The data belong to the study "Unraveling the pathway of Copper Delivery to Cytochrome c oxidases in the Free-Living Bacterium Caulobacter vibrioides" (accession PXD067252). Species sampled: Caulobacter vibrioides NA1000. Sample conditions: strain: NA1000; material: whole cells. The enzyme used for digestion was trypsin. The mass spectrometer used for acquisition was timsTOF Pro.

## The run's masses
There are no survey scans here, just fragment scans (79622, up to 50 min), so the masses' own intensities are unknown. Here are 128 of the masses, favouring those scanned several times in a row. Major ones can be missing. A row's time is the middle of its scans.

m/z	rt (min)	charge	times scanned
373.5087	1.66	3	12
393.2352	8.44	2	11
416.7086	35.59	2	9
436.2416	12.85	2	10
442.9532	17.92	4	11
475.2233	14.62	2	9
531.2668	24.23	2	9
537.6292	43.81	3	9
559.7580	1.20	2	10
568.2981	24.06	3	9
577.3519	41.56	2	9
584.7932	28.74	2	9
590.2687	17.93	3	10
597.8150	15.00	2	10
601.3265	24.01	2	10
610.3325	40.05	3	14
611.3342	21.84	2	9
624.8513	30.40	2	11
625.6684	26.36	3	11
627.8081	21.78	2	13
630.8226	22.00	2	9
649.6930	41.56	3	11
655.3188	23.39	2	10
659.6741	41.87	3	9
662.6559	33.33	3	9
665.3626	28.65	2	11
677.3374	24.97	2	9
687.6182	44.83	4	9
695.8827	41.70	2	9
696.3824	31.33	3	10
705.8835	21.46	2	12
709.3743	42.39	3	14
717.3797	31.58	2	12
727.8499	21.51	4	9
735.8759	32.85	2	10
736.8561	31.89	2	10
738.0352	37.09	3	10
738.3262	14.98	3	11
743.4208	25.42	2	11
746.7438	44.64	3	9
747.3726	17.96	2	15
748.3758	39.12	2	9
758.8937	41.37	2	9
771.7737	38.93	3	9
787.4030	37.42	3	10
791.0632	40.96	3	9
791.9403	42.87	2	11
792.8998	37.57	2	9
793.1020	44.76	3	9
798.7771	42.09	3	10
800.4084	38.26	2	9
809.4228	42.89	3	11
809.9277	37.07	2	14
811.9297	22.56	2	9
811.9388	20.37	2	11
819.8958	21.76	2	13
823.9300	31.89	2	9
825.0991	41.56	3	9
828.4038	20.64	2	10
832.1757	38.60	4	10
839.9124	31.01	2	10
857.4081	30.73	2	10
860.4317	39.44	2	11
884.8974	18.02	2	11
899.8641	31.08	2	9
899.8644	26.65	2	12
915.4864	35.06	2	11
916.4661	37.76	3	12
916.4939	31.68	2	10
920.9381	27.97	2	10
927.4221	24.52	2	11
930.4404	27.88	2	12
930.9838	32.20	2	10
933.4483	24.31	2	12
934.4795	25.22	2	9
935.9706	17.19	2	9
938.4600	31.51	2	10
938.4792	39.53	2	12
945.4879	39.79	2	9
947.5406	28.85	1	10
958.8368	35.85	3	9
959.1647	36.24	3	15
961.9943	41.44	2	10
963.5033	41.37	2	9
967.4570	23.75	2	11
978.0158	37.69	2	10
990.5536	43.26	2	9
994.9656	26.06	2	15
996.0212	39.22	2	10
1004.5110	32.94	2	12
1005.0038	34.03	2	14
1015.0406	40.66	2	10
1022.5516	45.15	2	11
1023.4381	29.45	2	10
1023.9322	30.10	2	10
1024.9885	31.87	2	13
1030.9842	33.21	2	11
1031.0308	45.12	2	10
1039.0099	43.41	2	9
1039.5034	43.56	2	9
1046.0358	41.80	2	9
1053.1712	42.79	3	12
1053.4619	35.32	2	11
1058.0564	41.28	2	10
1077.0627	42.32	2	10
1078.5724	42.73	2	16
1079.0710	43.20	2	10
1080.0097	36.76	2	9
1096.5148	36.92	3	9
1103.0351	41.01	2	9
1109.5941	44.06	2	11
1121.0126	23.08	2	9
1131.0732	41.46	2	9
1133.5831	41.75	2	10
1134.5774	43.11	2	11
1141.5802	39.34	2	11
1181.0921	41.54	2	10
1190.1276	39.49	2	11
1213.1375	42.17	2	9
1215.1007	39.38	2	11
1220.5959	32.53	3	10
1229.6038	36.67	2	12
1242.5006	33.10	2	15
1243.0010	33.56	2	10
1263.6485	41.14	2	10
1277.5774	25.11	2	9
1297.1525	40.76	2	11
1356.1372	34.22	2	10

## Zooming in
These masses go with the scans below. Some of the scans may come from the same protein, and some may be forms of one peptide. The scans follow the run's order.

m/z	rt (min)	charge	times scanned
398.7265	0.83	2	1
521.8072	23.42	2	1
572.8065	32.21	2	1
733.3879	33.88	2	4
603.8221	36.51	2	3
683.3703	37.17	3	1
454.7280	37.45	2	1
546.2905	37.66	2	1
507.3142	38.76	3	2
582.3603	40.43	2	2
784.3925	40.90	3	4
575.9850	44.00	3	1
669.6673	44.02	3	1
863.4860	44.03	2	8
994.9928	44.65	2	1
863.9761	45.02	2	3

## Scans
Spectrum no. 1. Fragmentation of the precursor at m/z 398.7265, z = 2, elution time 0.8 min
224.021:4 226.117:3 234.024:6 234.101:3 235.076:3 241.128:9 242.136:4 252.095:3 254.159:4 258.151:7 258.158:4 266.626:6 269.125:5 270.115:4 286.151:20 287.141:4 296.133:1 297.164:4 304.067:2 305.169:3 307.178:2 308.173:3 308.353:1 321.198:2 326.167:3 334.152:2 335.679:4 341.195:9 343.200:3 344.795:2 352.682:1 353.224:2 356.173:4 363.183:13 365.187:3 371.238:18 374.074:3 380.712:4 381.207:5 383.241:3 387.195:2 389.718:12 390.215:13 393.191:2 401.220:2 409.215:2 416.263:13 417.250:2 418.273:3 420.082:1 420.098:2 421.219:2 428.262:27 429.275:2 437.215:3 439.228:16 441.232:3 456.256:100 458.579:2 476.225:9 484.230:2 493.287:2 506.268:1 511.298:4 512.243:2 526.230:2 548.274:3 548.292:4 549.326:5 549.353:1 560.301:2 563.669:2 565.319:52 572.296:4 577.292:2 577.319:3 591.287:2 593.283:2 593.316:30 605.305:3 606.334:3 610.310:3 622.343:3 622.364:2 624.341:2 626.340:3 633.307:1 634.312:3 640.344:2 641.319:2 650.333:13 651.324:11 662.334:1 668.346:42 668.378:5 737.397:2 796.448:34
Candidate: REIGHGK [0.95]
Source protein: Polyribonucleotide nucleotidyltransferase (pnp, B8GWZ0)
Peak annotations:
a2: 258.16
b2-NH3: 269.13
b2: 286.15
b5^2: 297.16
internal IGH: 308.17
y3: 341.20
a3: 371.24
parent-H2O^2: 389.72
parent-NH3^2: 390.22
a4: 428.26
internal EIGH: 437.22
b4-NH3: 439.23
b4: 456.26
y5: 511.30
a5: 565.32
b5: 593.32
a6: 622.34
b6-NH3: 633.31
y6: 640.34
b6: 650.33
parent: 796.45

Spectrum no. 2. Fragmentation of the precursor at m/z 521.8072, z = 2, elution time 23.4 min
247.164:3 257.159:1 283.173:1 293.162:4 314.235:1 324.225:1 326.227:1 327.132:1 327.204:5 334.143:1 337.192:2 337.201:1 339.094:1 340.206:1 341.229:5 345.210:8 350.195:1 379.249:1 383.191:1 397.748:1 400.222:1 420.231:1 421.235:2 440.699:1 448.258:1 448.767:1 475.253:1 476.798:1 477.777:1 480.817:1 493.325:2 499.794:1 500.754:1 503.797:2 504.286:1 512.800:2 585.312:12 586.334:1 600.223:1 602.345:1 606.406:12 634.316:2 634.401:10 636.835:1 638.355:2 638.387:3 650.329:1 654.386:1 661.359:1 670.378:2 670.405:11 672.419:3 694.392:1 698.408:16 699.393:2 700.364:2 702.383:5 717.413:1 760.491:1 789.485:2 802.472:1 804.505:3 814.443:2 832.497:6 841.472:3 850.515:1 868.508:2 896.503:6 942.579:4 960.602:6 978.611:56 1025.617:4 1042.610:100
Candidate: ALRPM(+15.99)LPTK [0.95]
Source protein: Polyribonucleotide nucleotidyltransferase (pnp, B8GWZ0)
Peak annotations:
b5^2: 293.16
y3-H2O: 327.20
b3: 341.23
y3: 345.21
y7-NH3^2: 421.24
y8-NH3^2: 477.78
parent-H2O^2: 512.80
b5: 585.31
b6-CH4SO: 634.40
y6-CH4SO: 638.39
a6: 670.41
b6: 698.41
y6: 702.38
b8-CH4SO: 832.50
y7-NH3: 841.47
a8: 868.51
b8: 896.50
parent: 1042.61

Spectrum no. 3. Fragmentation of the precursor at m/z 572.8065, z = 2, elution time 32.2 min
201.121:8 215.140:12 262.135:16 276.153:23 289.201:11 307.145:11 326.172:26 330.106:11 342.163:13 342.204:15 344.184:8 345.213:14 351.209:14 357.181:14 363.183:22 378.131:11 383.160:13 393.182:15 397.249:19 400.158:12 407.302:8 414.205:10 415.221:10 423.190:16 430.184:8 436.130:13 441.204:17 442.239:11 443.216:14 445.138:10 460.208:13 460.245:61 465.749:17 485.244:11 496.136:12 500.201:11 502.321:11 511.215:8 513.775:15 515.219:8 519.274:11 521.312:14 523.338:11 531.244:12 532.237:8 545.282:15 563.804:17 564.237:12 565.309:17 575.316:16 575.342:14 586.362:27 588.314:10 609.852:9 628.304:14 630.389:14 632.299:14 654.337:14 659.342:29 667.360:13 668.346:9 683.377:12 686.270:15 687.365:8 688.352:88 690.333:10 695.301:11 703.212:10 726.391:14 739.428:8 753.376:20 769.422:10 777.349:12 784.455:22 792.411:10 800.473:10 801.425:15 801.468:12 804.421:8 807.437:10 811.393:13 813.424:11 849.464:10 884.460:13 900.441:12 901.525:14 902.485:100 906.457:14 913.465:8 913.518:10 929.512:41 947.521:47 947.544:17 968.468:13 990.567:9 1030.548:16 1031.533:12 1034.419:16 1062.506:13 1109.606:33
Candidate: IETIN(+0.98)IPTDK [0.95]
Source protein: Polyribonucleotide nucleotidyltransferase (pnp, B8GWZ0)
Peak annotations:
a2: 215.14
y2: 262.14
b3-H2O: 326.17
internal IN(+0.98)I: 342.20
b3: 344.18
y3: 363.18
y4-NH3: 443.22
y4: 460.25
parent-H2O^2: 563.80
b6-H2O: 667.36
b6-NH3: 668.35
y6: 688.35
y7: 801.43
y8-H2O: 884.46
y8: 902.49
y9: 1031.53

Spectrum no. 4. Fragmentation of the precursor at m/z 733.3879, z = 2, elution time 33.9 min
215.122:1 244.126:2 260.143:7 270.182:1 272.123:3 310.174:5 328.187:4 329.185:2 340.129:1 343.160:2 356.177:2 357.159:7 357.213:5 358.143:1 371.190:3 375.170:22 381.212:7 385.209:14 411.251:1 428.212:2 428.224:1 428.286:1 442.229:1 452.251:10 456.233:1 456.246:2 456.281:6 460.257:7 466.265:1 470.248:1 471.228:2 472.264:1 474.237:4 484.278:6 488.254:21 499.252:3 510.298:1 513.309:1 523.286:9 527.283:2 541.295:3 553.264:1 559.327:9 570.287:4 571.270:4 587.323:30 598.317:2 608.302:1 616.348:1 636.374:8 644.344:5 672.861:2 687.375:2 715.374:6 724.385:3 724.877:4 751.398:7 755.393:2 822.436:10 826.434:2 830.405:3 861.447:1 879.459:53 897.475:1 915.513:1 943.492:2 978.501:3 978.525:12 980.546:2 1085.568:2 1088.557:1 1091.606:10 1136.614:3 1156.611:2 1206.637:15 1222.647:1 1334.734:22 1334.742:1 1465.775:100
Candidate: MKDLVGADIAAAYK [0.99]
Source protein: Polyribonucleotide nucleotidyltransferase (pnp, B8GWZ0)
Peak annotations:
b2: 260.14
internal LVG: 270.18
y2: 310.17
internal DLV: 328.19
internal VGAD: 343.16
b3-H2O: 357.16
internal KDL: 357.21
b3-NH3: 358.14
internal ADIA: 371.19
b3: 375.17
y3: 381.21
internal DLVG: 385.21
y4: 452.25
internal KDLV: 456.28
a4: 460.26
b4-H2O: 470.25
b4-NH3: 471.23
b4: 488.25
b10-NH3^2: 499.25
y5: 523.29
a5: 559.33
b5: 587.32
a6: 616.35
y6: 636.37
b6: 644.34
b7: 715.37
parent-H2O^2: 724.39
parent-NH3^2: 724.88
y7: 751.40
y8: 822.44
b8: 830.41
y9-H2O: 861.45
y9: 879.46
b9: 943.49
y10: 978.53
b11: 1085.57
y11: 1091.61
b12: 1156.61
y12: 1206.64
y13: 1334.73
parent: 1465.78

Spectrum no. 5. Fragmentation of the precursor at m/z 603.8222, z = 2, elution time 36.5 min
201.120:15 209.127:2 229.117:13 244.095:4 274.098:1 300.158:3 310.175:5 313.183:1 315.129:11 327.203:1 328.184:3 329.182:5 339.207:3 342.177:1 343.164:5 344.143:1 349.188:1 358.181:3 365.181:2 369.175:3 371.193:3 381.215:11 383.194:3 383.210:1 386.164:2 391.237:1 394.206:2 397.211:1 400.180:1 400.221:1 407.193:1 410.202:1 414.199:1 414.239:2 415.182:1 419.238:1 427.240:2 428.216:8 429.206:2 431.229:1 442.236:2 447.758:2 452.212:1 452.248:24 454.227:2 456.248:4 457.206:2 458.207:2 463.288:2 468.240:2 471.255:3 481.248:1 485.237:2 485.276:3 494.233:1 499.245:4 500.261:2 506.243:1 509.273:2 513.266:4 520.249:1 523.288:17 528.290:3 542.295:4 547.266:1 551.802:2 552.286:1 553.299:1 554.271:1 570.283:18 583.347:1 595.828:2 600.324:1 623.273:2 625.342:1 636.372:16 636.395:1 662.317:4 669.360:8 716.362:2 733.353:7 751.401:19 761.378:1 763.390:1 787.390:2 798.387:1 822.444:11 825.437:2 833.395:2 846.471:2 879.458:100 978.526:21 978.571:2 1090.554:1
Relative to scan 4, this peptide measures about 259.13 Da lighter. Recurring here: that scan's y3, y4, y5, y6, y7, y8, y9 and y10. Moved by the same mass: that scan's b4 to 229.12 (b2 here), b5 to 328.18 (b3 here), b7 to 456.25 (b5 here).
Candidate: DLVGADIAAAYK [0.99]
Source protein: Polyribonucleotide nucleotidyltransferase (pnp, B8GWZ0)
Peak annotations:
a2: 201.12
b2: 229.12
internal GAD: 244.10
internal ADI: 300.16
y2: 310.18
internal IAAA: 327.20
b3: 328.18
internal VGAD: 343.16
internal ADIA: 371.19
y3: 381.22
y9-H2O^2: 431.23
y4: 452.25
b5: 456.25
y10-NH3^2: 481.25
y5: 523.29
y6: 636.37
y7: 751.40
y8: 822.44
y9: 879.46
y10: 978.53

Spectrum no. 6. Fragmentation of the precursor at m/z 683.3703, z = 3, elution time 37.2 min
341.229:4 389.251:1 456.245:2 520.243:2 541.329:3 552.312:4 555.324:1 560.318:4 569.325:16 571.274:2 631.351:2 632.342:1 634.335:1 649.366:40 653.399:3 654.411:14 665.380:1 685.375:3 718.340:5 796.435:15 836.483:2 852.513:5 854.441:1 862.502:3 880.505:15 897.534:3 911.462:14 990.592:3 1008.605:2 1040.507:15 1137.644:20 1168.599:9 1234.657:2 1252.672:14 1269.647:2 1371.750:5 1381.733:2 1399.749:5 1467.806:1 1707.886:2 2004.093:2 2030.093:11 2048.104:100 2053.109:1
Candidate: ALRPMLPTKEDFPYTIR [0.99]
Source protein: Polyribonucleotide nucleotidyltransferase (pnp, B8GWZ0)
Peak annotations:
b3: 341.23
y3: 389.25
internal PTKE: 456.25
internal KEDF: 520.24
a5: 541.33
y4: 552.31
b10-H2O^2: 560.32
b5: 569.33
internal PTKED: 571.27
y5-H2O: 631.35
y5-NH3: 632.34
y5: 649.37
b6-NH3: 665.38
internal PTKEDF: 718.34
y6: 796.44
a8: 852.51
y14^2: 854.44
b8-H2O: 862.50
b8: 880.51
y7: 911.46
b9-H2O: 990.59
b9: 1008.61
y8: 1040.51
b10: 1137.64
y9: 1168.60
b11-H2O: 1234.66
b11: 1252.67
y10: 1269.65
a12: 1371.75
b12-H2O: 1381.73
b12: 1399.75
y14: 1707.89
parent: 2048.10

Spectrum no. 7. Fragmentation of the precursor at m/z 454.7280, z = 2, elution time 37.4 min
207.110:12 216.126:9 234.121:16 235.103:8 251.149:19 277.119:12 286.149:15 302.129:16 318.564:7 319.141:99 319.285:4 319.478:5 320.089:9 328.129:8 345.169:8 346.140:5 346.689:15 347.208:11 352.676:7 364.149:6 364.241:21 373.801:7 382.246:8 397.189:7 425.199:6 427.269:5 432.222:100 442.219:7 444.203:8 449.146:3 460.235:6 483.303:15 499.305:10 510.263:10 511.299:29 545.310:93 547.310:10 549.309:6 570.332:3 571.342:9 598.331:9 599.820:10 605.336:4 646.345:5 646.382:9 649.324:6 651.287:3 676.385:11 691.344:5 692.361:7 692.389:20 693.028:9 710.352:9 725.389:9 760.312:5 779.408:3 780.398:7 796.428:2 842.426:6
Candidate: ESFLLHY [0.98]
Source protein: Polyribonucleotide nucleotidyltransferase (pnp, B8GWZ0)
Peak annotations:
internal LH: 251.15
y2: 319.14
b3-H2O: 346.14
y5^2: 346.69
b3: 364.15
y3: 432.22
internal FLLH: 511.30
y4: 545.31
y5: 692.39
y6: 779.41

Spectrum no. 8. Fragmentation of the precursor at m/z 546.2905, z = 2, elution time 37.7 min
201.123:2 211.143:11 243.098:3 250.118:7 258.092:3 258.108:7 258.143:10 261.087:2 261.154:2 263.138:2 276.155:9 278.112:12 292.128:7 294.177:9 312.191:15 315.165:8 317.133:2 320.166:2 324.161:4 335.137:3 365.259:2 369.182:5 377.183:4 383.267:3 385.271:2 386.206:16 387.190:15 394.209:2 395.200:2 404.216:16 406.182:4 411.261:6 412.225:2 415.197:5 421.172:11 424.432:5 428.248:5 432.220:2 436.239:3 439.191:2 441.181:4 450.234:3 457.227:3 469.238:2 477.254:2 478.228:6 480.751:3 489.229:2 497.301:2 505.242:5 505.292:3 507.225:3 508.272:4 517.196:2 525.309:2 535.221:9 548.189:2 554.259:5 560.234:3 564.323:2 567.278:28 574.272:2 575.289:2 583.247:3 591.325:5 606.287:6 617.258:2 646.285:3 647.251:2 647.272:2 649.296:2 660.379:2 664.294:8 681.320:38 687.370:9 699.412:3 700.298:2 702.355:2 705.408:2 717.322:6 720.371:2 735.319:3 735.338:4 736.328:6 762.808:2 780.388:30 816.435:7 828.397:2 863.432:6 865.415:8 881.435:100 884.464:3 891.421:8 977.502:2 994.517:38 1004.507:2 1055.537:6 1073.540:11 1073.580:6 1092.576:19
Candidate: PLTVNYQEK [0.99]
Source protein: Polyribonucleotide nucleotidyltransferase (pnp, B8GWZ0)
Peak annotations:
internal TV: 201.12
b2: 211.14
internal NY-CO: 250.12
internal QE: 258.11
y2-H2O: 258.14
y2: 276.16
internal NY: 278.11
internal YQ: 292.13
b3-H2O: 294.18
b3: 312.19
internal TVN: 315.17
internal VNY: 377.18
a4: 383.27
y3-H2O: 386.21
y3-NH3: 387.19
y3: 404.22
b4: 411.26
internal YQE: 421.17
internal LTVN: 428.25
y7-H2O^2: 432.22
internal TVNY: 478.23
internal VNYQ: 505.24
b5-NH3: 508.27
b5: 525.31
y4: 567.28
y5-NH3: 664.29
y5: 681.32
y6: 780.39
b7: 816.44
y7-H2O: 863.43
y7: 881.44
y8-NH3: 977.50
y8: 994.52

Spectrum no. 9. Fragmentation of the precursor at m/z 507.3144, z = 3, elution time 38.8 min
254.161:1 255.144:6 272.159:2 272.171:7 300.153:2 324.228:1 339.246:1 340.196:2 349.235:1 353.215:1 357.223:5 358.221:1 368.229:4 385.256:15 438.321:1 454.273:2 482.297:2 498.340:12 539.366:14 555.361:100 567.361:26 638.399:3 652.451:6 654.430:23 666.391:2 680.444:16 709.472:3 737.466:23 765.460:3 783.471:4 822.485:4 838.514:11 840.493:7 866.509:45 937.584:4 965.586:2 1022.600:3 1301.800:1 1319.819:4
Candidate: TVRPILGEVGILPR [0.99]
Source protein: Polyribonucleotide nucleotidyltransferase (pnp, B8GWZ0)
Peak annotations:
y2-H2O: 254.16
y2-NH3: 255.14
y2: 272.17
internal LGE: 300.15
internal PIL: 324.23
b3-NH3: 340.20
b3: 357.22
y3-NH3: 368.23
y3: 385.26
b4: 454.27
y4: 498.34
a5: 539.37
y5: 555.36
b5: 567.36
a6: 652.45
y6: 654.43
b6: 680.44
a7: 709.47
b7: 737.47
y7-H2O: 765.46
y7: 783.47
y8-H2O: 822.49
a8: 838.51
y8: 840.49
b8: 866.51
a9: 937.58
b9: 965.59
b10: 1022.60
y12-H2O: 1301.80
y12: 1319.82

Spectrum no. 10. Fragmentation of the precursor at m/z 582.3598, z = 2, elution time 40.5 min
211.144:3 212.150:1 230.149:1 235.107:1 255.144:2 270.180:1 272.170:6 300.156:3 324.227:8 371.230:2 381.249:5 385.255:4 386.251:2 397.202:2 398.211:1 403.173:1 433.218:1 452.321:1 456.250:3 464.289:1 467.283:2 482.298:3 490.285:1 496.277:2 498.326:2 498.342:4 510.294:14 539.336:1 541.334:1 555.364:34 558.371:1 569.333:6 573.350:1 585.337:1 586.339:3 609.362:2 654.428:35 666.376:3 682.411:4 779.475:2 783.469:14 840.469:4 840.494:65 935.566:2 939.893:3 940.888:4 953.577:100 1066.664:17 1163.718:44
Against scan 9, this peptide measures about 356.22 Da lighter. Recurring here: that scan's y2, y3, y4, y5, y6, y7 and y8. Shifted by that mass: scan 9's b5 to 211.14 (b2 here), b6 to 324.23 (b3 here), b7 to 381.25 (b4 here), b8 to 510.29 (b5 here), b9 to 609.36 (b6 here).
Candidate: PILGEVGILPR [0.99]
Source protein: Polyribonucleotide nucleotidyltransferase (pnp, B8GWZ0)
Peak annotations:
b2: 211.14
y2-NH3: 255.14
internal VGI: 270.18
y2: 272.17
internal LGE: 300.16
b3: 324.23
b4: 381.25
y3: 385.26
a5: 482.30
y4: 498.34
b5: 510.29
y5: 555.36
parent-H2O^2: 573.35
b6: 609.36
y6: 654.43
b7: 666.38
b8: 779.48
y7: 783.47
y8: 840.49
y9-H2O: 935.57
y9: 953.58
y10: 1066.66
parent: 1163.72

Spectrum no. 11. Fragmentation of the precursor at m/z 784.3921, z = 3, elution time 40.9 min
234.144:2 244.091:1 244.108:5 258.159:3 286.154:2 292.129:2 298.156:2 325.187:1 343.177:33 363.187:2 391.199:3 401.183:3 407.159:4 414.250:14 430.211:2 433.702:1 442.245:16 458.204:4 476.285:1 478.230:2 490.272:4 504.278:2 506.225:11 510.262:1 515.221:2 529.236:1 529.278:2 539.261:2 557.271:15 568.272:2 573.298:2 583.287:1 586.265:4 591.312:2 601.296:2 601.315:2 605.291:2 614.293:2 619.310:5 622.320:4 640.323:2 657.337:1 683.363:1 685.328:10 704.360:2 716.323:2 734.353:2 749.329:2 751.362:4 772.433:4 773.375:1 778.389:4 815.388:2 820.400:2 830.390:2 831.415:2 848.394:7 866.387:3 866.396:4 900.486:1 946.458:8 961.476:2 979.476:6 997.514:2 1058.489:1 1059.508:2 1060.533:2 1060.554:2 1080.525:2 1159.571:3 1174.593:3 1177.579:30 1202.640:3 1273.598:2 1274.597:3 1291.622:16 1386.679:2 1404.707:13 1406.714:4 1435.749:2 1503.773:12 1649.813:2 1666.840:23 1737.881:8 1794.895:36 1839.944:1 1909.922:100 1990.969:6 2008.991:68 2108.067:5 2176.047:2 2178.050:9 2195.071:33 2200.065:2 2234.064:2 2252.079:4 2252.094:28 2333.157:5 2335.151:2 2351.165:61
Candidate: VGWVDGAYVLNPTLDEMKESK [0.99]
Source protein: Polyribonucleotide nucleotidyltransferase (pnp, B8GWZ0)
Peak annotations:
y2: 234.14
internal DGA: 244.09
internal GW: 244.11
internal WV-CO: 258.16
internal WV: 286.15
internal GAY: 292.13
internal LNP: 325.19
b3: 343.18
y3: 363.19
internal GAYV: 391.20
internal WVD: 401.18
internal DGAY: 407.16
a4: 414.25
y7^2: 433.70
b4: 442.25
internal GWVD: 458.20
a5: 529.28
b5-H2O: 539.26
b5: 557.27
y5-NH3: 605.29
b6: 614.29
y5: 622.32
a7: 657.34
b7: 685.33
y6: 751.36
parent-H2O^3: 778.39
a8: 820.40
b8-H2O: 830.39
b8: 848.39
y7: 866.40
y17-H2O^2: 946.46
y8-H2O: 961.48
y8: 979.48
b19^2: 1059.51
b10: 1060.55
y9: 1080.53
y10-H2O: 1159.57
b11: 1174.59
y10: 1177.58
y11-NH3: 1274.60
y11: 1291.62
y12: 1404.71
y13: 1503.77
y14-NH3: 1649.81
y14: 1666.84
y15: 1737.88
y16: 1794.90
y17: 1909.92
y18-H2O: 1990.97
y18: 2008.99
y19-NH3: 2178.05
y19: 2195.07
y20-H2O: 2234.06
y20: 2252.09
parent: 2351.17

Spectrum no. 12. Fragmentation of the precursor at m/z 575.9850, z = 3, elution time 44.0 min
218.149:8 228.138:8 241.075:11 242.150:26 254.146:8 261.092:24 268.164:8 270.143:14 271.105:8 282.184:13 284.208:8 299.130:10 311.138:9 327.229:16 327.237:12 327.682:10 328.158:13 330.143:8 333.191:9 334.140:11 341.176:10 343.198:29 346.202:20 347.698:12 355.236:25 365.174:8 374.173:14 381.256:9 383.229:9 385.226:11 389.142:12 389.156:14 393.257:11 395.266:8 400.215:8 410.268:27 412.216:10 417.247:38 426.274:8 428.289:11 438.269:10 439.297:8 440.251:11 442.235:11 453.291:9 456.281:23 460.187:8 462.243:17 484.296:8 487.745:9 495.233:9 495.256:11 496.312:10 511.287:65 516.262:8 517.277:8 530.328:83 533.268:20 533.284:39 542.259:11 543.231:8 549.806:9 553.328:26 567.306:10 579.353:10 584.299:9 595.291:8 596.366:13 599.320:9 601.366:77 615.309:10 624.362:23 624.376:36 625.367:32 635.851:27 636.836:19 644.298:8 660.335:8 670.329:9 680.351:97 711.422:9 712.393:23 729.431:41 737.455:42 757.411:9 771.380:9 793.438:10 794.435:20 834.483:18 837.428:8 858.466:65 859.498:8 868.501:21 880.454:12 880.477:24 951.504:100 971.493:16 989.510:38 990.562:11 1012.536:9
Candidate: IAGITPAIMEQALAQAK [0.90]
Source protein: Polyribonucleotide nucleotidyltransferase (pnp, B8GWZ0)
Peak annotations:
y2: 218.15
b3: 242.15
internal TPA: 270.14
a4: 327.24
internal AGIT: 343.20
y3: 346.20
b4: 355.24
internal IME: 374.17
internal ITPA: 383.23
y4-NH3: 400.22
y4: 417.25
a5: 428.29
b5-H2O: 438.27
b5: 456.28
internal MEQA: 460.19
y9^2: 495.26
y5: 530.33
b6: 553.33
y6: 601.37
b7: 624.38
y12^2: 635.85
y7-NH3: 712.39
y7: 729.43
b8: 737.46
y8: 858.47
b9: 868.50
y9-H2O: 971.49
y9: 989.51

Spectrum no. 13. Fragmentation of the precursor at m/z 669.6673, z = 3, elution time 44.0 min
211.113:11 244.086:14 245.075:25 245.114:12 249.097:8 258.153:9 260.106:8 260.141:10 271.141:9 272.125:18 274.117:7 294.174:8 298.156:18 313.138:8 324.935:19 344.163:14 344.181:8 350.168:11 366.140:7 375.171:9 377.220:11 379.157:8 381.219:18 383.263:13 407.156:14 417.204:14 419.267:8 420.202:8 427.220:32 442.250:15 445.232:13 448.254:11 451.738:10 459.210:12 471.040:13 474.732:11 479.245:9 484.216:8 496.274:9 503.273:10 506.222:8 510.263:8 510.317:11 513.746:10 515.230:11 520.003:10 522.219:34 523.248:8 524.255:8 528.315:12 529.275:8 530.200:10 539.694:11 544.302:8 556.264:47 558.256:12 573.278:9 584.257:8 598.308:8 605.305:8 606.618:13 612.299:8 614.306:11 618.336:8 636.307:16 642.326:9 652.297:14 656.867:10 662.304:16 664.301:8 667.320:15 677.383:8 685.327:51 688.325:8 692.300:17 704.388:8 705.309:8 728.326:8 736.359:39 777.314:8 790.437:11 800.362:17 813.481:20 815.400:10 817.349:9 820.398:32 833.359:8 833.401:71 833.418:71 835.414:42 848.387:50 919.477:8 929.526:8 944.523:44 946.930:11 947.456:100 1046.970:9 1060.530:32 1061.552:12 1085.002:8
Compared with scan 11, the neutral mass is about 344.17 Da lighter. Recurring here: scan 11's b7, b8 and b10. Shifted by that mass: that scan's y7 to 522.22 (y4 here), y10 to 833.40 (y7 here).
Candidate: VGWVDGAYVLNPTLDEMK [0.90]
Source protein: Polyribonucleotide nucleotidyltransferase (pnp, B8GWZ0)
Peak annotations:
y2-H2O: 260.14
internal DGAY: 407.16
y7^2: 417.20
y4: 522.22
b7-H2O: 667.32
b7: 685.33
a8: 820.40
y7: 833.40
b8: 848.39
b9: 947.46
b10: 1060.53

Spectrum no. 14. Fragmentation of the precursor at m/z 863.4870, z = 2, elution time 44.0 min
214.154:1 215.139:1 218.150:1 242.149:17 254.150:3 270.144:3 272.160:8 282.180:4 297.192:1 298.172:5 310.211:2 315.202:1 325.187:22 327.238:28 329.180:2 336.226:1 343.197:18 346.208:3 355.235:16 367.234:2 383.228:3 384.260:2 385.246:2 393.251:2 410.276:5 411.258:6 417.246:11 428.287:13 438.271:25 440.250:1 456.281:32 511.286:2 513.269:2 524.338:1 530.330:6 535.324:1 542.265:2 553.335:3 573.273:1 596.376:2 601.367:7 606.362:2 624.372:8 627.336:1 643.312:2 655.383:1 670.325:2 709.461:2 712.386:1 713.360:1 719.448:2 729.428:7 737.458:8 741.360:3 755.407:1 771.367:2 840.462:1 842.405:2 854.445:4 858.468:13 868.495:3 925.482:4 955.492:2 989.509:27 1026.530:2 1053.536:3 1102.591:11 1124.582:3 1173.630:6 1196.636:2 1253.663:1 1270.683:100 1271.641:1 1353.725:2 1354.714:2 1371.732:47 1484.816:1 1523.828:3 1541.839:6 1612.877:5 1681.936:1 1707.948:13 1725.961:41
Same neutral mass as scan 12, in a different charge state and at about the same time. Recurring here: scan 12's y2, y3, y4, y5, y6, y7, y8 and y9.
Candidate: IAGITPAIMEQALAQAK [0.99]
Source protein: Polyribonucleotide nucleotidyltransferase (pnp, B8GWZ0)
Peak annotations:
a3: 214.15
internal IT: 215.14
y2: 218.15
b3: 242.15
internal GIT-H2O: 254.15
internal TPA: 270.14
internal GIT: 272.16
internal PAI: 282.18
a4: 327.24
y3-NH3: 329.18
internal AGIT: 343.20
y3: 346.21
b4: 355.24
internal ITPA: 383.23
y4: 417.25
a5: 428.29
b5-H2O: 438.27
b5: 456.28
y5: 530.33
b6-H2O: 535.32
internal PAIME: 542.27
b6: 553.34
a7: 596.38
y6: 601.37
b7-H2O: 606.36
b7: 624.37
y12-NH3^2: 627.34
internal PAIMEQ: 670.33
a8: 709.46
b8-H2O: 719.45
y7: 729.43
b8: 737.46
y8-H2O: 840.46
y8: 858.47
b9: 868.50
y9: 989.51
y10: 1102.59
y11: 1173.63
b12: 1196.64
y12-NH3: 1253.66
y12: 1270.68
y13-H2O: 1353.73
y13-NH3: 1354.71
y13: 1371.73
y14: 1484.82
y15-H2O: 1523.83
y15: 1541.84
y16: 1612.88
parent: 1725.96

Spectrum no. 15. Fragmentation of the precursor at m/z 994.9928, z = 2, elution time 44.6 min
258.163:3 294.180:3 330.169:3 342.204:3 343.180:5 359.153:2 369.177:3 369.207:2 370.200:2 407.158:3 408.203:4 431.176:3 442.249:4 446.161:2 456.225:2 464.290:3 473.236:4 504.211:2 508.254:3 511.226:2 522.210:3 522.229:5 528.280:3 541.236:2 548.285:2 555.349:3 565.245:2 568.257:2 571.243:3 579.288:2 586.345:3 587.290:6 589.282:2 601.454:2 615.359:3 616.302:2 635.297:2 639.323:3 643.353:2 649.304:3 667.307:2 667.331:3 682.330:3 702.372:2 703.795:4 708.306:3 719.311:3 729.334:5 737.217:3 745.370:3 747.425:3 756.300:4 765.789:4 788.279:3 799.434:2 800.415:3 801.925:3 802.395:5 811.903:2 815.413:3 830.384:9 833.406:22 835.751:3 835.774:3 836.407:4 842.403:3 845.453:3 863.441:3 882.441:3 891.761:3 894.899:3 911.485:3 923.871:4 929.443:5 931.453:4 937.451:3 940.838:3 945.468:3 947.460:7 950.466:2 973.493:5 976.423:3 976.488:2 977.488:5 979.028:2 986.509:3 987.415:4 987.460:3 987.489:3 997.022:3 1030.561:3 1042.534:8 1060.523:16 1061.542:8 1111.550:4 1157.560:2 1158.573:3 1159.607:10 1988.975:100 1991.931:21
Against scan 13, this peptide measures about 18.01 Da lighter. Shared peaks include that scan's y4 and y7. Moved by the same mass: that scan's b7 to 667.33, b8 to 830.38, b9 to 929.44, b10 to 1042.53.
Candidate: VGWVD(-18.01)GAYVLNPTLDEMK [0.85]; else none of these [0.15]
Source protein: Polyribonucleotide nucleotidyltransferase (pnp, B8GWZ0)
Peak annotations:
internal TLD: 330.17
b3: 343.18
b4: 442.25
y4-H2O: 504.21
y4: 522.23
y5: 635.30
a7: 639.32
b7-H2O: 649.30
b7: 667.33
a8: 802.40
y7-H2O: 815.41
b8: 830.38
y7: 833.41
b9: 929.44
y17^2: 945.47
y8: 947.46
b10: 1042.53
y9: 1060.52
y10: 1159.61
parent: 1988.98

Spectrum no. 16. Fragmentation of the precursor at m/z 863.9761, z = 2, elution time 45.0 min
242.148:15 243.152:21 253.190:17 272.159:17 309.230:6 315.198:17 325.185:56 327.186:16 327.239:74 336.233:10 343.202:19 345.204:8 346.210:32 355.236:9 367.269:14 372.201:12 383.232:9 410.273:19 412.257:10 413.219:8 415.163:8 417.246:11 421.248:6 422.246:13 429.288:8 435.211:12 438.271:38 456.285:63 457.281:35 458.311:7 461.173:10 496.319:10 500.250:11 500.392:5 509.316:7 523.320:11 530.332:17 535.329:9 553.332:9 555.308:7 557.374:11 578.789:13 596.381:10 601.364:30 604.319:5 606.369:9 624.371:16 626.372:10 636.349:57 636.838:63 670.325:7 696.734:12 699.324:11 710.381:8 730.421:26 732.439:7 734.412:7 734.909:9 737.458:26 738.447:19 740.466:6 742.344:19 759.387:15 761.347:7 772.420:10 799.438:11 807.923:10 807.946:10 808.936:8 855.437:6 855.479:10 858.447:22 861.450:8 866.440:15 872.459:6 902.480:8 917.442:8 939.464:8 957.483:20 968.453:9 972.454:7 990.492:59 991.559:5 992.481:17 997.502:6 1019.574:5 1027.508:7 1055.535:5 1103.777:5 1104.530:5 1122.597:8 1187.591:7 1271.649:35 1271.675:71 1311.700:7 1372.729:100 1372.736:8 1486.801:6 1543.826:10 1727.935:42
Against scan 14, this peptide measures about 0.98 Da heavier. Recurring here: scan 14's b5, b6, b7, b8, y3, y4, y5 and y6. Moved by the same mass: scan 14's y7 to 730.42, y9 to 990.49, y12 to 1271.68, y13 to 1372.73.
Candidate: IAGITPAIMEQ(+0.98)ALAQAK [0.98]
Source protein: Polyribonucleotide nucleotidyltransferase (pnp, B8GWZ0)
Peak annotations:
b3: 242.15
internal GIT: 272.16
a4: 327.24
internal AGIT: 343.20
y3: 346.21
b4: 355.24
internal ITPA: 383.23
y4: 417.25
b5-H2O: 438.27
b5: 456.29
internal MEQ(+0.98)A: 461.17
y5: 530.33
b6-H2O: 535.33
b6: 553.33
a7: 596.38
y6: 601.36
b7-H2O: 606.37
b7: 624.37
y12^2: 636.35
y7: 730.42
y14-H2O^2: 734.41
y14-H2O^2+i: 734.91
b8: 737.46
y9: 990.49
y12: 1271.68
y13: 1372.73

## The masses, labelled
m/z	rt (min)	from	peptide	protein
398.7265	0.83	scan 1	REIGHGK	pnp
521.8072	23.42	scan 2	ALRPM(+15.99)LPTK	pnp
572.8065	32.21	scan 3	IETIN(+0.98)IPTDK	pnp
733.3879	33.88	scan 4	MKDLVGADIAAAYK	pnp
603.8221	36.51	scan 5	DLVGADIAAAYK	pnp
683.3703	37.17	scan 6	ALRPMLPTKEDFPYTIR	pnp
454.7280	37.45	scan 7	ESFLLHY	pnp
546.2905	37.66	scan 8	PLTVNYQEK	pnp
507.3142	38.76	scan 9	TVRPILGEVGILPR	pnp
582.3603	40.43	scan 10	PILGEVGILPR	pnp
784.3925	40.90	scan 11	VGWVDGAYVLNPTLDEMKESK	pnp
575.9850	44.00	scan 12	IAGITPAIMEQALAQAK	pnp
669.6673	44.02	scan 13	VGWVDGAYVLNPTLDEMK	pnp
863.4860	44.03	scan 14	IAGITPAIMEQALAQAK	pnp
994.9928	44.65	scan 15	VGWVD(-18.01)GAYVLNPTLDEMK	pnp
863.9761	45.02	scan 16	IAGITPAIMEQ(+0.98)ALAQAK	pnp

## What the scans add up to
- Scans 1, 2, 3, 4, 5, 6, 7, 8, 9, 10, 11, 12, 13, 14, 15 and 16: 13 peptides of Polyribonucleotide nucleotidyltransferase (pnp, B8GWZ0). These scans cover residues 58-66, 154-174, 245-258, 325-338, 376-382, 401-407, 412-428, 513-529 and 557-566 of its 712 residues.